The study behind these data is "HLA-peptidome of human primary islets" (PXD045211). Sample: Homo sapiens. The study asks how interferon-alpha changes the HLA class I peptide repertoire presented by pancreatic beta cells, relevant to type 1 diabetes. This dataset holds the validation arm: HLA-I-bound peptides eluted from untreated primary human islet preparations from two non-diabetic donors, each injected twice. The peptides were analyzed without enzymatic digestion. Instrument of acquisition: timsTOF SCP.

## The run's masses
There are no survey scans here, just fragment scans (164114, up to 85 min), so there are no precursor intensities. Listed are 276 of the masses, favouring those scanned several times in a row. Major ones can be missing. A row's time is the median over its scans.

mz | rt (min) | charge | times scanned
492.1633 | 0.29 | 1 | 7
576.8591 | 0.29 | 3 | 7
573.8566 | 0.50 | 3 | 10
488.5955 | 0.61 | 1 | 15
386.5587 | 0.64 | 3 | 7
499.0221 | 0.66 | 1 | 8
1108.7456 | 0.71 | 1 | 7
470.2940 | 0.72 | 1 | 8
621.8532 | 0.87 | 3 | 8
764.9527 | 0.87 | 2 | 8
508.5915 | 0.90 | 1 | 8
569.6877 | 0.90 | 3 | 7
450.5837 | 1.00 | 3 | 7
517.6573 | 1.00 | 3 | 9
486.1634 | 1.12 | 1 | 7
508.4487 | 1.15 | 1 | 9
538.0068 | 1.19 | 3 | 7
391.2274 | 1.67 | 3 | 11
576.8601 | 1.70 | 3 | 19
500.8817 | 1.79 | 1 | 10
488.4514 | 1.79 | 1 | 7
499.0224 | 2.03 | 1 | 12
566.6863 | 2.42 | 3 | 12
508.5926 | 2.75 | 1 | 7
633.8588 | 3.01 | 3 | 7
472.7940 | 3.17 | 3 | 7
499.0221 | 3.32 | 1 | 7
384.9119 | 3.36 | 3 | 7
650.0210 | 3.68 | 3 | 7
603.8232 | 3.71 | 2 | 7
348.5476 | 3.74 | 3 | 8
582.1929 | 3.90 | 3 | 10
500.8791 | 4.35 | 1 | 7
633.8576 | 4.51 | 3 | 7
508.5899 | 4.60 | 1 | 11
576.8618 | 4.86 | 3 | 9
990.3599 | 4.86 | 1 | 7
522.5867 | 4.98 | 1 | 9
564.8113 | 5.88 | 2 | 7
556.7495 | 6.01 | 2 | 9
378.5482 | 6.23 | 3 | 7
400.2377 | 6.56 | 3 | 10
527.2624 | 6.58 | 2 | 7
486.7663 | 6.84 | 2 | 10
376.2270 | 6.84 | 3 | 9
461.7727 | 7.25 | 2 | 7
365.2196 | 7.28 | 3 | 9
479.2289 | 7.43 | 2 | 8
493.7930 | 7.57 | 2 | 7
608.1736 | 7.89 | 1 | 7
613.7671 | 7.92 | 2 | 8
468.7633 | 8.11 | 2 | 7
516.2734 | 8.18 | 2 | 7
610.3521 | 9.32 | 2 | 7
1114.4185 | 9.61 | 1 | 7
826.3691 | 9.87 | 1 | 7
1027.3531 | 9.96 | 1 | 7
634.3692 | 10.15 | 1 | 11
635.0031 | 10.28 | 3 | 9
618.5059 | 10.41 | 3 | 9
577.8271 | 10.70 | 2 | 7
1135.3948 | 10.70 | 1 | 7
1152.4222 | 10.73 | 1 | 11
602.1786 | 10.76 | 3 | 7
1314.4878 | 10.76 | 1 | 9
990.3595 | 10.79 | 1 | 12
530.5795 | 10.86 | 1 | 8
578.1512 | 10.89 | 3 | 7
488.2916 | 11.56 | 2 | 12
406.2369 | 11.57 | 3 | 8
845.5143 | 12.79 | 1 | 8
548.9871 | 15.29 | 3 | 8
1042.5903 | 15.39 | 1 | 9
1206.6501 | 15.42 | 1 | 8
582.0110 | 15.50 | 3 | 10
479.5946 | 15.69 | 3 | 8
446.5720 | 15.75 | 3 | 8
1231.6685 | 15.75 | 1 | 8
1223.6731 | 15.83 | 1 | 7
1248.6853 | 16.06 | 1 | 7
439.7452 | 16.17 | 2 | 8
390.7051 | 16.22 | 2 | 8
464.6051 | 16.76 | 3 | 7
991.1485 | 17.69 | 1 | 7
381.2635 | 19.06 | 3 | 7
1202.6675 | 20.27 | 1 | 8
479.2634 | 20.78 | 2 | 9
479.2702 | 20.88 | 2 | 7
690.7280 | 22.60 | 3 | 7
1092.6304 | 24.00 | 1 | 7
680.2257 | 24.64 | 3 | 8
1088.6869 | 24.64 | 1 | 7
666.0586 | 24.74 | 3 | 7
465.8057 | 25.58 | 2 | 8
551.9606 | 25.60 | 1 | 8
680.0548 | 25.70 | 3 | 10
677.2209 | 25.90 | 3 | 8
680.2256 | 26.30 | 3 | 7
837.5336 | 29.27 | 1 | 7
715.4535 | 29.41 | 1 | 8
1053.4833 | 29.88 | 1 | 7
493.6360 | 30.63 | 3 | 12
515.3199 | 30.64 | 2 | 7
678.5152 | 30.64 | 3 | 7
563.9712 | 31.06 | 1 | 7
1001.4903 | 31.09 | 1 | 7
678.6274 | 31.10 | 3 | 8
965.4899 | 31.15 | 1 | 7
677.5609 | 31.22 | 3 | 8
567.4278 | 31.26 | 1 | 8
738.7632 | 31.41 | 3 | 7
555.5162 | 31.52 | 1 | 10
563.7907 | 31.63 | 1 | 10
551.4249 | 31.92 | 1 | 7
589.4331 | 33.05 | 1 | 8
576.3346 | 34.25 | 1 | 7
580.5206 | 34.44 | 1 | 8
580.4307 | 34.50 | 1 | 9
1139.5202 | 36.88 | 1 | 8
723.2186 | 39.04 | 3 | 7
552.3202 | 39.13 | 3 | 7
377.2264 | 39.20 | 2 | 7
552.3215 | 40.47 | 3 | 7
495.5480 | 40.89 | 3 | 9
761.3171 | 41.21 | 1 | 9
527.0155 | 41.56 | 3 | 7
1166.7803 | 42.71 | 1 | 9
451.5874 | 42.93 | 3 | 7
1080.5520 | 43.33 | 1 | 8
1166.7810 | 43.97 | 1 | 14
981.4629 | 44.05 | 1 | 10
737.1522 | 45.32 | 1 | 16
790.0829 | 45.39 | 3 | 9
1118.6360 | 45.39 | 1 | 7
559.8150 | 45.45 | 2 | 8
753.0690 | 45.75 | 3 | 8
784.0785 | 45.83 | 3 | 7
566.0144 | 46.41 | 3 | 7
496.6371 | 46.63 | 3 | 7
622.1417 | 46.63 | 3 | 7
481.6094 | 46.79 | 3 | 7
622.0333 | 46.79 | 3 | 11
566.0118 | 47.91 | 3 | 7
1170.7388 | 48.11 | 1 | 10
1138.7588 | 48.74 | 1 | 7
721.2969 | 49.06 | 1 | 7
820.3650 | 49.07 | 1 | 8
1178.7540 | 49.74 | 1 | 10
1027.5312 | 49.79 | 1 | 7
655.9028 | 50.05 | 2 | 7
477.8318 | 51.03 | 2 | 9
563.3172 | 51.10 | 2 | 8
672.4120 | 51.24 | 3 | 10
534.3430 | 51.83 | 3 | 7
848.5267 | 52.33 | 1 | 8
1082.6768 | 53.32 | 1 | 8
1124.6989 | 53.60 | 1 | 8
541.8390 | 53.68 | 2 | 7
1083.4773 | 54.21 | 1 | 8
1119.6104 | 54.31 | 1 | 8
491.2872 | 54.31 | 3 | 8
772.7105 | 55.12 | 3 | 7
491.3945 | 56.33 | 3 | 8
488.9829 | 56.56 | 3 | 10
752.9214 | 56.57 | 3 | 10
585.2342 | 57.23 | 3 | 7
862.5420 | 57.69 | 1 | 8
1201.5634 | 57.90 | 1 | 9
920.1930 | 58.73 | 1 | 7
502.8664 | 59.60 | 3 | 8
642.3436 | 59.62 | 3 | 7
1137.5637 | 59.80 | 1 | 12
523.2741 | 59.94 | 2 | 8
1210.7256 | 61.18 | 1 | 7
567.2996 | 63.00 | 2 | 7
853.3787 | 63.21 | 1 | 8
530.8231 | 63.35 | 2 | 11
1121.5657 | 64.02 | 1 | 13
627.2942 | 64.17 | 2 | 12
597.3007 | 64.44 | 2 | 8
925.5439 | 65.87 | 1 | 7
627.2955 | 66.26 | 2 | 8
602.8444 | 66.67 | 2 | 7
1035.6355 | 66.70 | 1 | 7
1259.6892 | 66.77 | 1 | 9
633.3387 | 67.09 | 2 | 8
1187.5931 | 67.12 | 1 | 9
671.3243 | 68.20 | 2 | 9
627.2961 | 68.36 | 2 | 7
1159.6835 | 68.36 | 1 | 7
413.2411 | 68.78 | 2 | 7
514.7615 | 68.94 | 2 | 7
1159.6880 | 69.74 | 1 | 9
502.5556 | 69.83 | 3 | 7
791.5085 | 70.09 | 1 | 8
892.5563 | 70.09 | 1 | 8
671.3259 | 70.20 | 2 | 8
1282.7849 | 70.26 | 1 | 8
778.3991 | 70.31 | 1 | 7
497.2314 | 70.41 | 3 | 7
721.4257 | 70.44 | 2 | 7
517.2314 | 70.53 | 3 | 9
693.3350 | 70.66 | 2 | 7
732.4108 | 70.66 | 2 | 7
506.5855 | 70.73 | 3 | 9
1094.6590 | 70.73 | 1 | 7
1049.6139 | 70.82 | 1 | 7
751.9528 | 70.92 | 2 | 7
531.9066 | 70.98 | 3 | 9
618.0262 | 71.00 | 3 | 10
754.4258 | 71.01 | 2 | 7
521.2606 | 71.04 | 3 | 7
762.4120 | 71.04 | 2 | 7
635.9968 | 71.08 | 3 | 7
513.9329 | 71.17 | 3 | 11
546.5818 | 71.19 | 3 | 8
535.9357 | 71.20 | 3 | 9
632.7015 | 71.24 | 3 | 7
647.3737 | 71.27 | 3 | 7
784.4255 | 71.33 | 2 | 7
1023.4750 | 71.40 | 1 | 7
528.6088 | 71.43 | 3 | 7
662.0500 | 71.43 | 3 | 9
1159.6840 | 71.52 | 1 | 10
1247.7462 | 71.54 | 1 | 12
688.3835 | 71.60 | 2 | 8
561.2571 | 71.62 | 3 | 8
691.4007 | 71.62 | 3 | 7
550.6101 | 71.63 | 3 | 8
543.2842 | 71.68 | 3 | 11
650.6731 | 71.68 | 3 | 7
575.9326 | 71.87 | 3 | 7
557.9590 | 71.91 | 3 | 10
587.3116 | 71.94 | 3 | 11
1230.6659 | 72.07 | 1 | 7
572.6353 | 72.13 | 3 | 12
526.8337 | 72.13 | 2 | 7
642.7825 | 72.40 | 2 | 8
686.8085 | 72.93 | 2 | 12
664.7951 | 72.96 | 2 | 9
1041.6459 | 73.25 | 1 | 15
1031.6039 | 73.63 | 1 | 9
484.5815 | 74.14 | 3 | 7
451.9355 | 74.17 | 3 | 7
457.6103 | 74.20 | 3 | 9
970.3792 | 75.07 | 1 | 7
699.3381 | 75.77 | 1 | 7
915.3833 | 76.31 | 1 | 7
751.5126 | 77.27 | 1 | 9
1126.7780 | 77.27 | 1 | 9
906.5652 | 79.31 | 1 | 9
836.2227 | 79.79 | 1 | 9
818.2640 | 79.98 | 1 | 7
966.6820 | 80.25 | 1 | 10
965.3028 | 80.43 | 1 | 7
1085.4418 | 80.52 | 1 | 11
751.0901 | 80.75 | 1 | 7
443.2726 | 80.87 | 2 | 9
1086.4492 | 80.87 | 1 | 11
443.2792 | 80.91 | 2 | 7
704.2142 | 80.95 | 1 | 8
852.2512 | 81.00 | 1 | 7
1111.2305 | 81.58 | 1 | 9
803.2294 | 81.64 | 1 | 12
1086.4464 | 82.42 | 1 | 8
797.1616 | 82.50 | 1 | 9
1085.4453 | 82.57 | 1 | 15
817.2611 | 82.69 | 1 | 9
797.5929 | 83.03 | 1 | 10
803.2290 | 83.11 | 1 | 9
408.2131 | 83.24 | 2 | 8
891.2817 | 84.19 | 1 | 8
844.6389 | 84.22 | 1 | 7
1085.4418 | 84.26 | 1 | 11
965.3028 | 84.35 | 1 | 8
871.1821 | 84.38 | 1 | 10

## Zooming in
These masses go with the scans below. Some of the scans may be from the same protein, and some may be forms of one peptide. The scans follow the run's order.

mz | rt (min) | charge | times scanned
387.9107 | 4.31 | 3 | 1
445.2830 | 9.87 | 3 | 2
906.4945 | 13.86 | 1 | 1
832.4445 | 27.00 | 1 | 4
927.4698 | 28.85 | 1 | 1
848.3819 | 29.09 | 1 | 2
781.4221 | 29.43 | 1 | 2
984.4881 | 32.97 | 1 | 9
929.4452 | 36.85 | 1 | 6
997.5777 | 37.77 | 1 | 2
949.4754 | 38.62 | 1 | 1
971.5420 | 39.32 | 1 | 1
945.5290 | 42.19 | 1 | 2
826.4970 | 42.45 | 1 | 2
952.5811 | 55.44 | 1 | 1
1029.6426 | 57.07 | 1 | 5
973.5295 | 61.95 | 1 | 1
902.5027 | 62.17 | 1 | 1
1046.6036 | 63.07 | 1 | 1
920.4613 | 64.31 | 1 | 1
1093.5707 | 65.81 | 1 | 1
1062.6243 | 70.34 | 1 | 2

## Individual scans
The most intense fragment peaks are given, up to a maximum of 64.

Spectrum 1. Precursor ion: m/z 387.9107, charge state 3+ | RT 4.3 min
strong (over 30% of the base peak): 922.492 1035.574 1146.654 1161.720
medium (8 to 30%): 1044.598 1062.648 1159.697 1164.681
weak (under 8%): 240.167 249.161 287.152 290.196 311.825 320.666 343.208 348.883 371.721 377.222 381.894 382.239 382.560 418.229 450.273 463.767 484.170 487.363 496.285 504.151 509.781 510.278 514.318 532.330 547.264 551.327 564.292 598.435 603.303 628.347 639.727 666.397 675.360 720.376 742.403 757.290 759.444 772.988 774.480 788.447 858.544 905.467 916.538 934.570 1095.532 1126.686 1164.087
First choice: FRNEKLKKV
P(correct): 0.90
Annotation:
| m/z | ion |
|---|---|
| 1161.720 | parent |
| 487.363 | y4 |
| 382.239 | parent-17^3 |
| 788.447 | b6 |
| 547.264 | b4 |
| 675.360 | b5 |
| 916.538 | b7 |
| 858.544 | y7 |
| 287.152 | b2-17 |
| 598.435 | y5-17 |

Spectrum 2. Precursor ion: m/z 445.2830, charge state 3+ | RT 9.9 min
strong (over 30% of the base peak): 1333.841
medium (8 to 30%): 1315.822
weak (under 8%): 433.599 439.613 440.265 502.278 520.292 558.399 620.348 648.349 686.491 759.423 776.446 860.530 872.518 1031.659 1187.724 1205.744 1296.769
First choice: RIYSQKIGIKK
P(correct): 0.90
Annotation:
| m/z | ion |
|---|---|
| 1333.841 | parent |
| 1187.724 | b10 |
| 648.349 | b5 |
| 558.399 | y5 |
| 439.613 | parent-17^3 |
| 620.348 | a5 |
| 520.292 | b4 |
| 686.491 | y6 |
| 776.446 | b6 |
| 502.278 | b4-18 |
| 872.518 | b7-17 |
| 759.423 | b6-17 |

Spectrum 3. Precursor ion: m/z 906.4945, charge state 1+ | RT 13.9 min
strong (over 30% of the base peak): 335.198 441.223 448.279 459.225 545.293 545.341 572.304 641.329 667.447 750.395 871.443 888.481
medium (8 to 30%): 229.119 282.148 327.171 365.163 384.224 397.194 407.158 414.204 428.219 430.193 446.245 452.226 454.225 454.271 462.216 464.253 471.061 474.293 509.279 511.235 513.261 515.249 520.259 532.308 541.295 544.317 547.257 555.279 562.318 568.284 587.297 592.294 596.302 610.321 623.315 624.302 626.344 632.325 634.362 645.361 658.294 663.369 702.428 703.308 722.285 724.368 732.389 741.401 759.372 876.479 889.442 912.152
First choice: GVSTNISTK
P(correct): 0.99
Annotation:
| m/z | ion |
|---|---|
| 888.481 | parent-18 |
| 572.304 | b6 |
| 335.198 | y3 |
| 545.293 | y5-17 |
| 448.279 | y4 |
| 459.225 | b5 |
| 641.329 | b7-18 |
| 441.223 | b5-18 |
| 750.395 | y7 |
| 663.369 | y6 |
| 645.361 | y6-18 |
| 732.389 | y7-18 |
| 562.318 | y5 |
| 889.442 | parent-17 |
| 555.279 | b6-17 |
| 544.317 | y5-18 |
| 327.171 | b4-18 |

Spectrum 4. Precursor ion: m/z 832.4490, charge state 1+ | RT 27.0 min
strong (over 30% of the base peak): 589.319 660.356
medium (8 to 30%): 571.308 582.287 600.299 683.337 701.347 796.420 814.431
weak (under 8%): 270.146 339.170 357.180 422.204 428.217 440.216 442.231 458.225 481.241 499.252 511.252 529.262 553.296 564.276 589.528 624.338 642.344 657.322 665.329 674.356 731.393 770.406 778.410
First choice: TAAPTGTTI
P(correct): 0.99
Annotation:
| m/z | ion |
|---|---|
| 589.319 | y6 |
| 660.356 | y7 |
| 600.299 | b7 |
| 701.347 | b8 |
| 814.431 | parent-18 |
| 683.337 | b8-18 |
| 582.287 | b7-18 |
| 571.308 | y6-18 |
| 442.231 | b5 |
| 499.252 | b6 |
| 357.180 | internal PTGT |
| 642.344 | y7-18 |
| 458.225 | internal PTGTT |
| 731.393 | y8 |
| 270.146 | internal APT |
| 481.241 | b6-18 |

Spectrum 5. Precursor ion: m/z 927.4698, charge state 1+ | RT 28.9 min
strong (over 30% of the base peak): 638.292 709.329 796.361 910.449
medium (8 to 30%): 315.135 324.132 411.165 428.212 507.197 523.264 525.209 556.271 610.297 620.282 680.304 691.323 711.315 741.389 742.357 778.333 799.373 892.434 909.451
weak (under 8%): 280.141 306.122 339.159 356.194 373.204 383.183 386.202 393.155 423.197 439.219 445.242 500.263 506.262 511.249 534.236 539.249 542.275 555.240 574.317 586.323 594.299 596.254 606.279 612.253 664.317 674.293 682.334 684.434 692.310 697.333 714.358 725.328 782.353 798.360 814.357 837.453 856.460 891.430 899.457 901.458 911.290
First choice: DAHSNLASI
P(correct): 0.99
Annotation:
| m/z | ion |
|---|---|
| 638.292 | b6 |
| 709.329 | b7 |
| 796.361 | b8 |
| 525.209 | b5 |
| 411.165 | b4 |
| 610.297 | a6 |
| 909.451 | parent-18 |
| 324.132 | b3 |
| 507.197 | b5-18 |
| 620.282 | b6-18 |
| 691.323 | b7-18 |
| 741.389 | y7 |
| 386.202 | internal SNLA |
| 393.155 | b4-18 |
| 586.323 | y6-18 |

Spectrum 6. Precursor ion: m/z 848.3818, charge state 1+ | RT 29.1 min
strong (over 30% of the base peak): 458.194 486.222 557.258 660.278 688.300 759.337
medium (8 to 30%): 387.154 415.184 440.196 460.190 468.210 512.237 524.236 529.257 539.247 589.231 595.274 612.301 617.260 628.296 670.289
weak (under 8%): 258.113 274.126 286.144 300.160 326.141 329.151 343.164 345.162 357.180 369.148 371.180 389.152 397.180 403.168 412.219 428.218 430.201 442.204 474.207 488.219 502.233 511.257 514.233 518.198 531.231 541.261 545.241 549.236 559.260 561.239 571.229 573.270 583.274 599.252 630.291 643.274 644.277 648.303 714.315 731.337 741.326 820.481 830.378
First choice: AEVDAAMAA
P(correct): 0.99
Annotation:
| m/z | ion |
|---|---|
| 557.258 | b6 |
| 688.300 | b7 |
| 759.337 | b8 |
| 486.222 | b5 |
| 529.257 | a6 |
| 468.210 | b5-18 |
| 415.184 | b4 |
| 539.247 | b6-18 |
| 670.289 | b7-18 |
| 741.326 | b8-18 |
| 389.152 | internal DAAM |
| 345.162 | y4-18 |
| 531.231 | y6-18 |
| 357.180 | internal VDAA |
| 731.337 | a8 |
| 258.113 | internal DAA |
| 648.303 | y7 |
| 830.378 | parent-18 |
| 300.160 | b3 |
| 286.144 | internal VDA |
| 549.236 | y6 |
| 630.291 | y7-18 |
| 274.126 | y3-18 |

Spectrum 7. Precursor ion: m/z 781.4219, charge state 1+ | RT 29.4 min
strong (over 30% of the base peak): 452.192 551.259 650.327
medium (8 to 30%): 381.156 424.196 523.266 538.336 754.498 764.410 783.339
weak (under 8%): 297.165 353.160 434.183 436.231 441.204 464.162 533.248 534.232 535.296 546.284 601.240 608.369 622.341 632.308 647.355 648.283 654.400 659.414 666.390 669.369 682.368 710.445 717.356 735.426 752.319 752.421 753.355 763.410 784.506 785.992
First choice: DGAHAVVI
P(correct): 0.95
Annotation:
| m/z | ion |
|---|---|
| 551.259 | b6 |
| 650.327 | b7 |
| 452.192 | b5 |
| 381.156 | b4 |
| 523.266 | a6 |
| 538.336 | y5 |
| 424.196 | a5 |
| 353.160 | a4 |
| 763.410 | parent-18 |
| 666.390 | y7 |
| 622.341 | a7 |
| 434.183 | b5-18 |
| 533.248 | b6-18 |
| 632.308 | b7-18 |

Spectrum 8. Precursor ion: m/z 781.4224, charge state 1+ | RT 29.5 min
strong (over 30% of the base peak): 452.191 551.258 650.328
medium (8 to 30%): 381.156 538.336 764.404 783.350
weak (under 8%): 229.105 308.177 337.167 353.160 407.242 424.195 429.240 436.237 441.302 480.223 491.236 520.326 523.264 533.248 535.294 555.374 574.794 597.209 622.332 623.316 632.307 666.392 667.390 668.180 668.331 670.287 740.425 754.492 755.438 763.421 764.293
Same precursor as scan 7 and at about the same time. The peaks in common include scan 7's b4, b5, b6, b7, y5 and y7.
First choice: DGAHAVVI
P(correct): 0.95
Annotation:
| m/z | ion |
|---|---|
| 551.258 | b6 |
| 650.328 | b7 |
| 452.191 | b5 |
| 381.156 | b4 |
| 538.336 | y5 |
| 764.404 | parent-17 |
| 424.195 | a5 |
| 353.160 | a4 |
| 523.264 | a6 |
| 533.248 | b6-18 |
| 763.421 | parent-18 |
| 337.167 | internal GAHA |
| 622.332 | a7 |
| 308.177 | internal HAV |
| 666.392 | y7 |
| 407.242 | internal HAVV |

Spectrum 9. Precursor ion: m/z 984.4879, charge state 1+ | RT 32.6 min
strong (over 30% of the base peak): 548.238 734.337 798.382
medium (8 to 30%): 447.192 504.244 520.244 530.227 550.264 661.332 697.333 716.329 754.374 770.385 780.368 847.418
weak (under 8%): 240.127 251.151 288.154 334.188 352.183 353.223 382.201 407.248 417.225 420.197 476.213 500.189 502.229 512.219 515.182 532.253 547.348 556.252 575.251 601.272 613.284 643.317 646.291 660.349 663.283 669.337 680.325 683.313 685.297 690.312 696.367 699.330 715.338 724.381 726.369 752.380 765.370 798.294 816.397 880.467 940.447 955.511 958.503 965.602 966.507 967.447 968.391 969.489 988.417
First choice: HLPSDFTPA
P(correct): 0.80
Other contenders: HLPDSFTPA (confidence 0.15)
Annotation (first sequence):
| m/z | ion |
|---|---|
| 734.337 | y7 |
| 798.382 | b7 |
| 548.238 | internal PSDFT |
| 550.264 | b5 |
| 447.192 | internal PSDF |
| 697.333 | b6 |
| 770.385 | a7 |
| 716.329 | y7-18 |
| 780.368 | b7-18 |
| 847.418 | y8 |
| 967.447 | parent-17 |
| 669.337 | a6 |
| 251.151 | b2 |
| 532.253 | b5-18 |
| 288.154 | y3 |
| 417.225 | b4-18 |

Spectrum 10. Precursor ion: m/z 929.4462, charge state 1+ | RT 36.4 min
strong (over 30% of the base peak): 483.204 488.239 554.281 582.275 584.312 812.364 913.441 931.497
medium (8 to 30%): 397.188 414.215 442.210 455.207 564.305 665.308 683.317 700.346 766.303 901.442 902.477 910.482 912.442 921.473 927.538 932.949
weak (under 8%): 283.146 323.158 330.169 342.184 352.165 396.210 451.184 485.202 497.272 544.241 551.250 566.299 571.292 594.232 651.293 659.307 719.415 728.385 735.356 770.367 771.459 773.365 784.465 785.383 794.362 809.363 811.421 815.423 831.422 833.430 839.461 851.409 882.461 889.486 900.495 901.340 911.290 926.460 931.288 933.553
First choice: MVDHVTEV
P(correct): 0.98
Annotation:
| m/z | ion |
|---|---|
| 582.275 | b5 |
| 483.204 | b4 |
| 812.364 | b7 |
| 554.281 | a5 |
| 584.312 | y5 |
| 683.317 | b6 |
| 665.308 | b6-18 |
| 455.207 | a4 |
| 352.165 | internal VDH |
| 794.362 | b7-18 |
| 330.169 | y3-18 |
| 566.299 | y5-18 |

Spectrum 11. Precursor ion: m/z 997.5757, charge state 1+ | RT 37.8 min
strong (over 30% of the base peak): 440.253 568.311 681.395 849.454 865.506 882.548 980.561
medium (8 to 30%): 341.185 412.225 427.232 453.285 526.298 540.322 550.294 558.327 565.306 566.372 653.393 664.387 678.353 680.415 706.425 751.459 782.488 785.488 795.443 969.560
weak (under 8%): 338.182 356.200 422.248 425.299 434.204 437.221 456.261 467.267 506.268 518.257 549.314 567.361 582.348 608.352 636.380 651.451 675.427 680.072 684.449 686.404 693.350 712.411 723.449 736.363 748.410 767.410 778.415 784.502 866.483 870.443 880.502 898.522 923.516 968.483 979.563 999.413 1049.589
First choice: DPKVQINAI
P(correct): 0.99
Annotation:
| m/z | ion |
|---|---|
| 882.548 | y8 |
| 568.311 | b5 |
| 681.395 | b6 |
| 980.561 | parent-17 |
| 440.253 | b4 |
| 849.454 | b8-17 |
| 865.506 | y8-17 |
| 341.185 | b3 |
| 453.285 | internal PKVQ |
| 795.443 | b7 |
| 653.393 | a6 |
| 566.372 | internal PKVQI |
| 785.488 | y7 |
| 540.322 | a5 |
| 680.415 | internal PKVQIN |
| 427.232 | internal QINA |
| 550.294 | b5-18 |
| 558.327 | y5 |
| 778.415 | b7-17 |
| 422.248 | b4-18 |
| 979.563 | parent-18 |
| 356.200 | internal QIN |
| 866.483 | b8 |

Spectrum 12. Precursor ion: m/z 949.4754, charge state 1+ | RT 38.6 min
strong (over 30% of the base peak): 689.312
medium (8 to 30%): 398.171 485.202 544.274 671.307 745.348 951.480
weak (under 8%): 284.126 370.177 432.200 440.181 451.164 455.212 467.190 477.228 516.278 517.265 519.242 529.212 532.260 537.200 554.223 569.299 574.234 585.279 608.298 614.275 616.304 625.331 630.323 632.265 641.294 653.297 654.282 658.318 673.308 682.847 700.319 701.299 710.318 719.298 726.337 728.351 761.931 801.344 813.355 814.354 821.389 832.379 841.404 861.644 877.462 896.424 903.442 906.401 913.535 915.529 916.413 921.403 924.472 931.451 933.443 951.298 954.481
First choice: FLPDANSSV
P(correct): 0.99
Annotation:
| m/z | ion |
|---|---|
| 689.312 | y7 |
| 544.274 | b5 |
| 485.202 | internal PDANS |
| 745.348 | b7 |
| 398.171 | internal PDAN |
| 931.451 | parent-18 |
| 516.278 | a5 |
| 658.318 | b6 |
| 477.228 | y5 |
| 641.294 | b6-17 |
| 284.126 | internal PDA |
| 832.379 | b8 |
| 630.323 | a6 |

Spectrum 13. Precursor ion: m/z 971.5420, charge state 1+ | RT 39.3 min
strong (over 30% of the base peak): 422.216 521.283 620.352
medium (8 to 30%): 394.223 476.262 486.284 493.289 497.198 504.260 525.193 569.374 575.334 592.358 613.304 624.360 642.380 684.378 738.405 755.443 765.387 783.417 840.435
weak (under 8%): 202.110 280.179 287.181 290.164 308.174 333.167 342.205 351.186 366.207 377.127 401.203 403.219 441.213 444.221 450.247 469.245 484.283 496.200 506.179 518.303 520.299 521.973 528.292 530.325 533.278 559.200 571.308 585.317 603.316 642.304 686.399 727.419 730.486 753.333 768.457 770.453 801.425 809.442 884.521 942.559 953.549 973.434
First choice: GLHNVVYGI
P(correct): 0.99
Annotation:
| m/z | ion |
|---|---|
| 521.283 | b5 |
| 620.352 | b6 |
| 422.216 | b4 |
| 493.289 | a5 |
| 592.358 | a6 |
| 783.417 | b7 |
| 840.435 | b8 |
| 394.223 | a4 |
| 504.260 | b5-17 |
| 450.247 | internal HNVV |
| 308.174 | b3 |
| 801.425 | y7 |
| 280.179 | a3 |

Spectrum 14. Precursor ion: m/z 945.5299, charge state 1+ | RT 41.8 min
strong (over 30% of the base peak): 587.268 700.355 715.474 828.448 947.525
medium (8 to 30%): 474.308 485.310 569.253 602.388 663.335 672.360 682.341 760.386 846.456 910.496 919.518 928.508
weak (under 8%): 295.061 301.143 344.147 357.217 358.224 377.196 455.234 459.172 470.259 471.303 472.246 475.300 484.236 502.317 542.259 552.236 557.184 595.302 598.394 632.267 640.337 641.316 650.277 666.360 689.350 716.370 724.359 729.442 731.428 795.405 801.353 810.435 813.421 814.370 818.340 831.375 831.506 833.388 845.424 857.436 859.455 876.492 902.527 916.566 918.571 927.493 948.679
First choice: DDIKDLKV
P(correct): 0.99
Annotation:
| m/z | ion |
|---|---|
| 700.355 | b6 |
| 587.268 | b5 |
| 828.448 | b7 |
| 715.474 | y6 |
| 602.388 | y5 |
| 672.360 | a6 |
| 928.508 | parent-17 |
| 485.310 | internal KDLK |
| 682.341 | b6-18 |
| 569.253 | b5-18 |
| 810.435 | b7-18 |
| 344.147 | b3 |
| 472.246 | b4 |
| 357.217 | internal DIK |

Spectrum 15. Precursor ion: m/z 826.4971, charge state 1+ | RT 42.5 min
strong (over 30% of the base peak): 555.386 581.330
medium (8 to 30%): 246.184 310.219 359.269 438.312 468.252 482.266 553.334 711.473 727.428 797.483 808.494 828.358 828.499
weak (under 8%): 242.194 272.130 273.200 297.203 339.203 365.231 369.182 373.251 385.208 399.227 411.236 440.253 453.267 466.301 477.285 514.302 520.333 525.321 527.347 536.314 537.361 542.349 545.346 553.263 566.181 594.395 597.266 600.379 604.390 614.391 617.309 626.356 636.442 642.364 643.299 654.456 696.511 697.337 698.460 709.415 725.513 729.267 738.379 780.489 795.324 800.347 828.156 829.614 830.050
First choice: DGVPVIKV
P(correct): 0.90
Annotation:
| m/z | ion |
|---|---|
| 555.386 | y5 |
| 581.330 | b6 |
| 468.252 | b5 |
| 310.219 | internal PVI |
| 808.494 | parent-18 |
| 553.334 | a6 |
| 711.473 | y7 |
| 359.269 | y3 |
| 438.312 | internal PVIK |
| 246.184 | y2 |
| 369.182 | b4 |
| 440.253 | a5 |
| 709.415 | b7 |
| 654.456 | y6 |
| 272.130 | b3 |

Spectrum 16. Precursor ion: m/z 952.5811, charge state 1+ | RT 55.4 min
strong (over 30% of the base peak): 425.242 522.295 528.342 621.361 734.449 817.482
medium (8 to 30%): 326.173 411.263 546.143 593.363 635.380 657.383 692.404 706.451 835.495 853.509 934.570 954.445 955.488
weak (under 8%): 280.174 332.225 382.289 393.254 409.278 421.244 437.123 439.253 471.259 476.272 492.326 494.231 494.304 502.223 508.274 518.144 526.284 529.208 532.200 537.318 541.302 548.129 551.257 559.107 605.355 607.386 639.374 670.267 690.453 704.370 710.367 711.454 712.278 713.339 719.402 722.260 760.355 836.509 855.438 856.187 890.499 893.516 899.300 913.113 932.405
First choice: VPVEPVLTV
P(correct): 0.99
Annotation:
| m/z | ion |
|---|---|
| 528.342 | y5 |
| 734.449 | b7 |
| 621.361 | b6 |
| 425.242 | b4 |
| 522.295 | b5 |
| 817.482 | b8-18 |
| 835.495 | b8 |
| 635.380 | internal PVEPVL |
| 326.173 | internal PVE |
| 657.383 | y6 |
| 411.263 | internal PVLT |
| 853.509 | y8 |
| 706.451 | a7 |
| 934.570 | parent-18 |
| 593.363 | a6 |
| 494.304 | a5 |
| 836.509 | b8 M+1 |
| 639.374 | y6-18 |
| 439.253 | internal EPVL |

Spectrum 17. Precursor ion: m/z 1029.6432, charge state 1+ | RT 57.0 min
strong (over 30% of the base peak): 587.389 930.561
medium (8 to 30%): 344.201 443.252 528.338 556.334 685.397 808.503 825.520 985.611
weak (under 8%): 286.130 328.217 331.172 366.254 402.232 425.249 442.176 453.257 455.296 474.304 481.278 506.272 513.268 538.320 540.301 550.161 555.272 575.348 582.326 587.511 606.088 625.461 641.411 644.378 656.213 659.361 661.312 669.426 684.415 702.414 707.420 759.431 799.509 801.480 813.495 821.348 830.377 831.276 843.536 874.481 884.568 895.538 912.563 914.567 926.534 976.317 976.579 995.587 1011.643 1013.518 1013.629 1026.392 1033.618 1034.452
First choice: IITDLLRSV
P(correct): 0.99
Annotation:
| m/z | ion |
|---|---|
| 587.389 | y5 |
| 556.334 | b5 |
| 443.252 | b4 |
| 825.520 | b7 |
| 528.338 | a5 |
| 808.503 | b7-17 |
| 685.397 | y6-17 |
| 702.414 | y6 |
| 912.563 | b8 |
| 669.426 | b6 |
| 884.568 | a8 |
| 474.304 | y4 |
| 538.320 | b5-18 |

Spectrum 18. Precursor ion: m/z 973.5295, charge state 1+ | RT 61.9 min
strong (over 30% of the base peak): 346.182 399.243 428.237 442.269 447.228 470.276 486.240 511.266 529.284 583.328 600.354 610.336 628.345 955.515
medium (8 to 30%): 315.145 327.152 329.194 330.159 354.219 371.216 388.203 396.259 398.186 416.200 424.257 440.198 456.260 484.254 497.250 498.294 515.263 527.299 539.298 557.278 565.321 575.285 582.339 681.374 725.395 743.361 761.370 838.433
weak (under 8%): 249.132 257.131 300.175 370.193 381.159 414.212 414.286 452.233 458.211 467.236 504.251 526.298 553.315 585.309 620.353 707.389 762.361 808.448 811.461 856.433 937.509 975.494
First choice: VLWAGTPMV
P(correct): 0.99
Annotation:
| m/z | ion |
|---|---|
| 346.182 | y3 |
| 628.345 | b6 |
| 610.336 | b6-18 |
| 600.354 | a6 |
| 955.515 | parent-18 |
| 470.276 | b4 |
| 486.240 | y5-18 |
| 447.228 | y4 |
| 399.243 | b3 |
| 428.237 | internal LWAG |
| 743.361 | y7-18 |
| 527.299 | b5 |
| 761.370 | y7 |
| 557.278 | y6-18 |
| 416.200 | internal WAGT |
| 575.285 | y6 |
| 315.145 | internal WAG |
| 838.433 | b8-18 |
| 725.395 | b7 |
| 707.389 | b7-18 |
| 856.433 | b8 |
| 762.361 | y7 M+1 |
| 504.251 | y5 |
| 300.175 | internal LW |
| 249.132 | y2 |

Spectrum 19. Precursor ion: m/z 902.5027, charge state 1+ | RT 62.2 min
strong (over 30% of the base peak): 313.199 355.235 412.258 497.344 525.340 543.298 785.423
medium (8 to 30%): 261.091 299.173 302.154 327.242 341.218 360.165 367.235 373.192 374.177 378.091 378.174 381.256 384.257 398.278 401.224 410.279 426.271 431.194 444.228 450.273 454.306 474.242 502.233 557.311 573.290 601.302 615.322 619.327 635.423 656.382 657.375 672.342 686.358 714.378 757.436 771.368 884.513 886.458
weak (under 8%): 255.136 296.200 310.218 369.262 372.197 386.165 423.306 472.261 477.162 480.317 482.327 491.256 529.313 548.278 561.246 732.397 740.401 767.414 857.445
First choice: VAIAGLMEV
P(correct): 0.90
Other contenders: IGQILMEV (confidence 0.10)
Annotation (first sequence):
| m/z | ion |
|---|---|
| 525.340 | b6 |
| 412.258 | b5 |
| 497.344 | a6 |
| 785.423 | b8 |
| 355.235 | b4 |
| 384.257 | a5 |
| 656.382 | b7 |
| 601.302 | y6-18 |
| 373.192 | internal AGLM |
| 657.375 | b7 M+1 |
| 327.242 | a4 |
| 378.174 | y3 |
| 374.177 | internal LME |
| 360.165 | y3-18 |
| 431.194 | internal GLME |
| 757.436 | a8 |
| 302.154 | internal GLM |
| 714.378 | y7-18 |
| 767.414 | b8-18 |
| 548.278 | y5 |
| 491.256 | y4 |
| 732.397 | y7 |

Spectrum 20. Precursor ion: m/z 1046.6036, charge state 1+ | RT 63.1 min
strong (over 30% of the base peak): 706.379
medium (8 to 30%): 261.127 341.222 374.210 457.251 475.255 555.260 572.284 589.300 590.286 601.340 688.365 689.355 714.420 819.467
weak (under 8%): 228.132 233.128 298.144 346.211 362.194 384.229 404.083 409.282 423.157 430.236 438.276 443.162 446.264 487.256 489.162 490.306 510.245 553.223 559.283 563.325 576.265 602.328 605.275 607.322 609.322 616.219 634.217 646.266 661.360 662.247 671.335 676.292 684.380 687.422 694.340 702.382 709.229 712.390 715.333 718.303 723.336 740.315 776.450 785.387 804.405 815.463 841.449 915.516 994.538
First choice: NIIPYITNV
P(correct): 0.99
Annotation:
| m/z | ion |
|---|---|
| 706.379 | y6 |
| 374.210 | internal IPY |
| 341.222 | b3 |
| 689.355 | y6-17 |
| 589.300 | internal PYITN |
| 475.255 | internal PYIT |
| 261.127 | internal PY |
| 714.420 | b6 |
| 819.467 | y7 |
| 601.340 | b5 |
| 688.365 | y6-18 |
| 228.132 | b2 |
| 815.463 | b7 |
| 438.276 | b4 |
| 446.264 | y4 |
| 609.322 | y5 |
| 915.516 | y8-17 |
| 233.128 | internal PY-28 |

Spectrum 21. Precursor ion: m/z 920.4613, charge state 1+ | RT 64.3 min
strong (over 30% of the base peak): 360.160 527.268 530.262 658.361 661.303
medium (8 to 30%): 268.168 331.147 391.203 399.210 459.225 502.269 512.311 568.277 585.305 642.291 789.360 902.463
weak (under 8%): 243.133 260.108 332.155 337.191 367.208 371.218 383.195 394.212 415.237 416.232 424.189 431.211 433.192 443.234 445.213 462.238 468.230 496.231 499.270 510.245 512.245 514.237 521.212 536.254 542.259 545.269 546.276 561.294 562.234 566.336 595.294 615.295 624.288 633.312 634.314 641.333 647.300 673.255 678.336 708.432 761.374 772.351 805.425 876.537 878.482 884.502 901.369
First choice: DFPVAMQI
P(correct): 0.99
Annotation:
| m/z | ion |
|---|---|
| 530.262 | b5 |
| 658.361 | y6 |
| 527.268 | internal PVAMQ |
| 661.303 | b6 |
| 360.160 | b3 |
| 502.269 | a5 |
| 459.225 | b4 |
| 789.360 | b7 |
| 391.203 | y3 |
| 268.168 | internal PVA |
| 399.210 | internal PVAM |
| 331.147 | internal AMQ |
| 462.238 | y4 |
| 260.108 | internal MQ |
| 512.245 | b5-18 |
| 633.312 | a6 |
| 761.374 | a7 |
| 641.333 | y6-17 |
| 332.155 | internal AMQ M+1 |
| 415.237 | internal FPVA |
| 445.213 | y4-17 |
| 805.425 | y7 |

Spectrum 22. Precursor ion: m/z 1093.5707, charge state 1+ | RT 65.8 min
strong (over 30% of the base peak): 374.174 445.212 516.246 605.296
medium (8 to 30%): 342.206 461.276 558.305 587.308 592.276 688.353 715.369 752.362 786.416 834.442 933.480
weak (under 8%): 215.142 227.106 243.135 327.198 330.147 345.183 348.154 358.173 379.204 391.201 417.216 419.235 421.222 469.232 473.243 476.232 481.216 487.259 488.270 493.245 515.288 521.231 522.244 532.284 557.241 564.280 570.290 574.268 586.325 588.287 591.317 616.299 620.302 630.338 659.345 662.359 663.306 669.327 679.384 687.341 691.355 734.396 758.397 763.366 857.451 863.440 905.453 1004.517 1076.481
First choice: LEVFPEFAAA
P(correct): 0.99
Annotation:
| m/z | ion |
|---|---|
| 605.296 | y6 |
| 445.212 | internal PEFA |
| 374.174 | internal FPE |
| 516.246 | internal PEFAA |
| 752.362 | y7 |
| 715.369 | b6 |
| 342.206 | b3 |
| 933.480 | b8 |
| 243.135 | b2 |
| 379.204 | y4 |
| 1004.517 | b9 |
| 473.243 | internal EVFP |
| 348.154 | internal EFA |
| 330.147 | internal EFA-18 |
| 586.325 | b5 |
| 215.142 | a2 |

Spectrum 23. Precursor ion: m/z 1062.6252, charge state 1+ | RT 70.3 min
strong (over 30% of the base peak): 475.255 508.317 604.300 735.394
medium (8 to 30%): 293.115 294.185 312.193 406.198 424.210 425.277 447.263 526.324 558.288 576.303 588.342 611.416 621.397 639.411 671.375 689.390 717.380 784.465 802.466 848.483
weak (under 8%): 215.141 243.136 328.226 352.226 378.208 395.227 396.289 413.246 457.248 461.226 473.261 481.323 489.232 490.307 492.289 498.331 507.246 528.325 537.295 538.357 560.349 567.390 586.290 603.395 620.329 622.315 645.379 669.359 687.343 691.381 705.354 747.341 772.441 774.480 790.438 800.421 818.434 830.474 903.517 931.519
First choice: TLLPTLYEI
P(correct): 0.99
Annotation:
| m/z | ion |
|---|---|
| 735.394 | y6 |
| 604.300 | internal PTLYE |
| 508.317 | b5-18 |
| 475.255 | internal PTLY |
| 639.411 | b6 |
| 848.483 | y7 |
| 294.185 | internal LPT-18 |
| 611.416 | a6 |
| 312.193 | internal LPT |
| 621.397 | b6-18 |
| 717.380 | y6-18 |
| 526.324 | b5 |
| 784.465 | b7-18 |
| 293.115 | internal YE |
| 424.210 | y3 |
| 802.466 | b7 |
| 406.198 | y3-18 |
| 425.277 | b4 |
| 507.246 | internal TLYE |
| 328.226 | b3 |
| 378.208 | internal TLY |
| 498.331 | a5 |
| 774.480 | a7 |
| 830.474 | y7-18 |
| 620.329 | y5-18 |
| 537.295 | y4 |
| 215.141 | b2 |
| 903.517 | a8 |
| 243.136 | y2-18 |
| 931.519 | b8 |

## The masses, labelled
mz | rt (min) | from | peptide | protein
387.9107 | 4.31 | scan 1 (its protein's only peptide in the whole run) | FRNEKLKKV | POLR1C (rests on one peptide)
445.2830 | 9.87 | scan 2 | RIYSQKIGIKK | EFL1
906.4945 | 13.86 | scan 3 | GVSTNISTK | NUP98
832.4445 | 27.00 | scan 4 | TAAPTGTTI | NUP98
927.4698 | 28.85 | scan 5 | DAHSNLASI | OGT
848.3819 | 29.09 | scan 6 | AEVDAAMAA | HNRNPA2B1
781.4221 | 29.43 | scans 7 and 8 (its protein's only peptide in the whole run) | DGAHAVVI | UGDH (rests on one peptide)
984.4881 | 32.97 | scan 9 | HLPSDFTPA (uncertain) | HBA of Bos taurus (or a close relative), a contaminant, if the peptide is right
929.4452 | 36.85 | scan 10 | MVDHVTEV | SRA1
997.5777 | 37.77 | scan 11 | DPKVQINAI | EFL1
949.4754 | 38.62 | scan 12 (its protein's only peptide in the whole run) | FLPDANSSV | SIN3A (rests on one peptide)
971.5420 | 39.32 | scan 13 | GLHNVVYGI | CNOT1
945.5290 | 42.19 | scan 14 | DDIKDLKV | MOV10
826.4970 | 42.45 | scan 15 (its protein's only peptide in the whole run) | DGVPVIKV | LAMTOR3 (rests on one peptide)
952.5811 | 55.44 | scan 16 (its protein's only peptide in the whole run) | VPVEPVLTV | PNN (rests on one peptide)
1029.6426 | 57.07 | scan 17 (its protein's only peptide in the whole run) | IITDLLRSV | FUBP1 (rests on one peptide)
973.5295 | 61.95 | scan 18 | VLWAGTPMV | OGT
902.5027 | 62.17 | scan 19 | VAIAGLMEV | MOV10
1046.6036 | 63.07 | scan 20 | NIIPYITNV | CLTC
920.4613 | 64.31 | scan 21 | DFPVAMQI | CLTC (or a close relative)
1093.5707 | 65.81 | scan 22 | LEVFPEFAAA | OGT
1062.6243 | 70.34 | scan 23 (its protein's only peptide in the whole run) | TLLPTLYEI | RNF180 (rests on one peptide)

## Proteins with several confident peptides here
- Scans 2 and 11: 2 peptides of Elongation factor-like GTPase 1 (EFL1, Q7Z2Z2). These scans cover residues 250-260 and 336-344 of its 1120 residues.
- Scans 3 and 4: 2 peptides of Nuclear pore complex protein Nup98-Nup96 (NUP98, P52948). These scans cover residues 154-162 and 177-185 of its 1817 residues.
- Scans 5, 18 and 22: 3 peptides of UDP-N-acetylglucosamine--peptide N-acetylglucosaminyltransferase 110 kDa subunit (OGT, O15294). These scans cover residues 354-363, 430-438 and 936-944 of its 1046 residues.
- Scans 14 and 19: 2 peptides of Helicase MOV-10 (MOV10, Q9HCE1). These scans cover residues 657-665 and 855-862 of its 1003 residues.
- Scans 20 and 21: 2 peptides of Clathrin heavy chain 1 (CLTC, Q00610). These scans cover residues 259-266 and 333-341 of its 1675 residues. 1 of the peptides could also come from a close relative.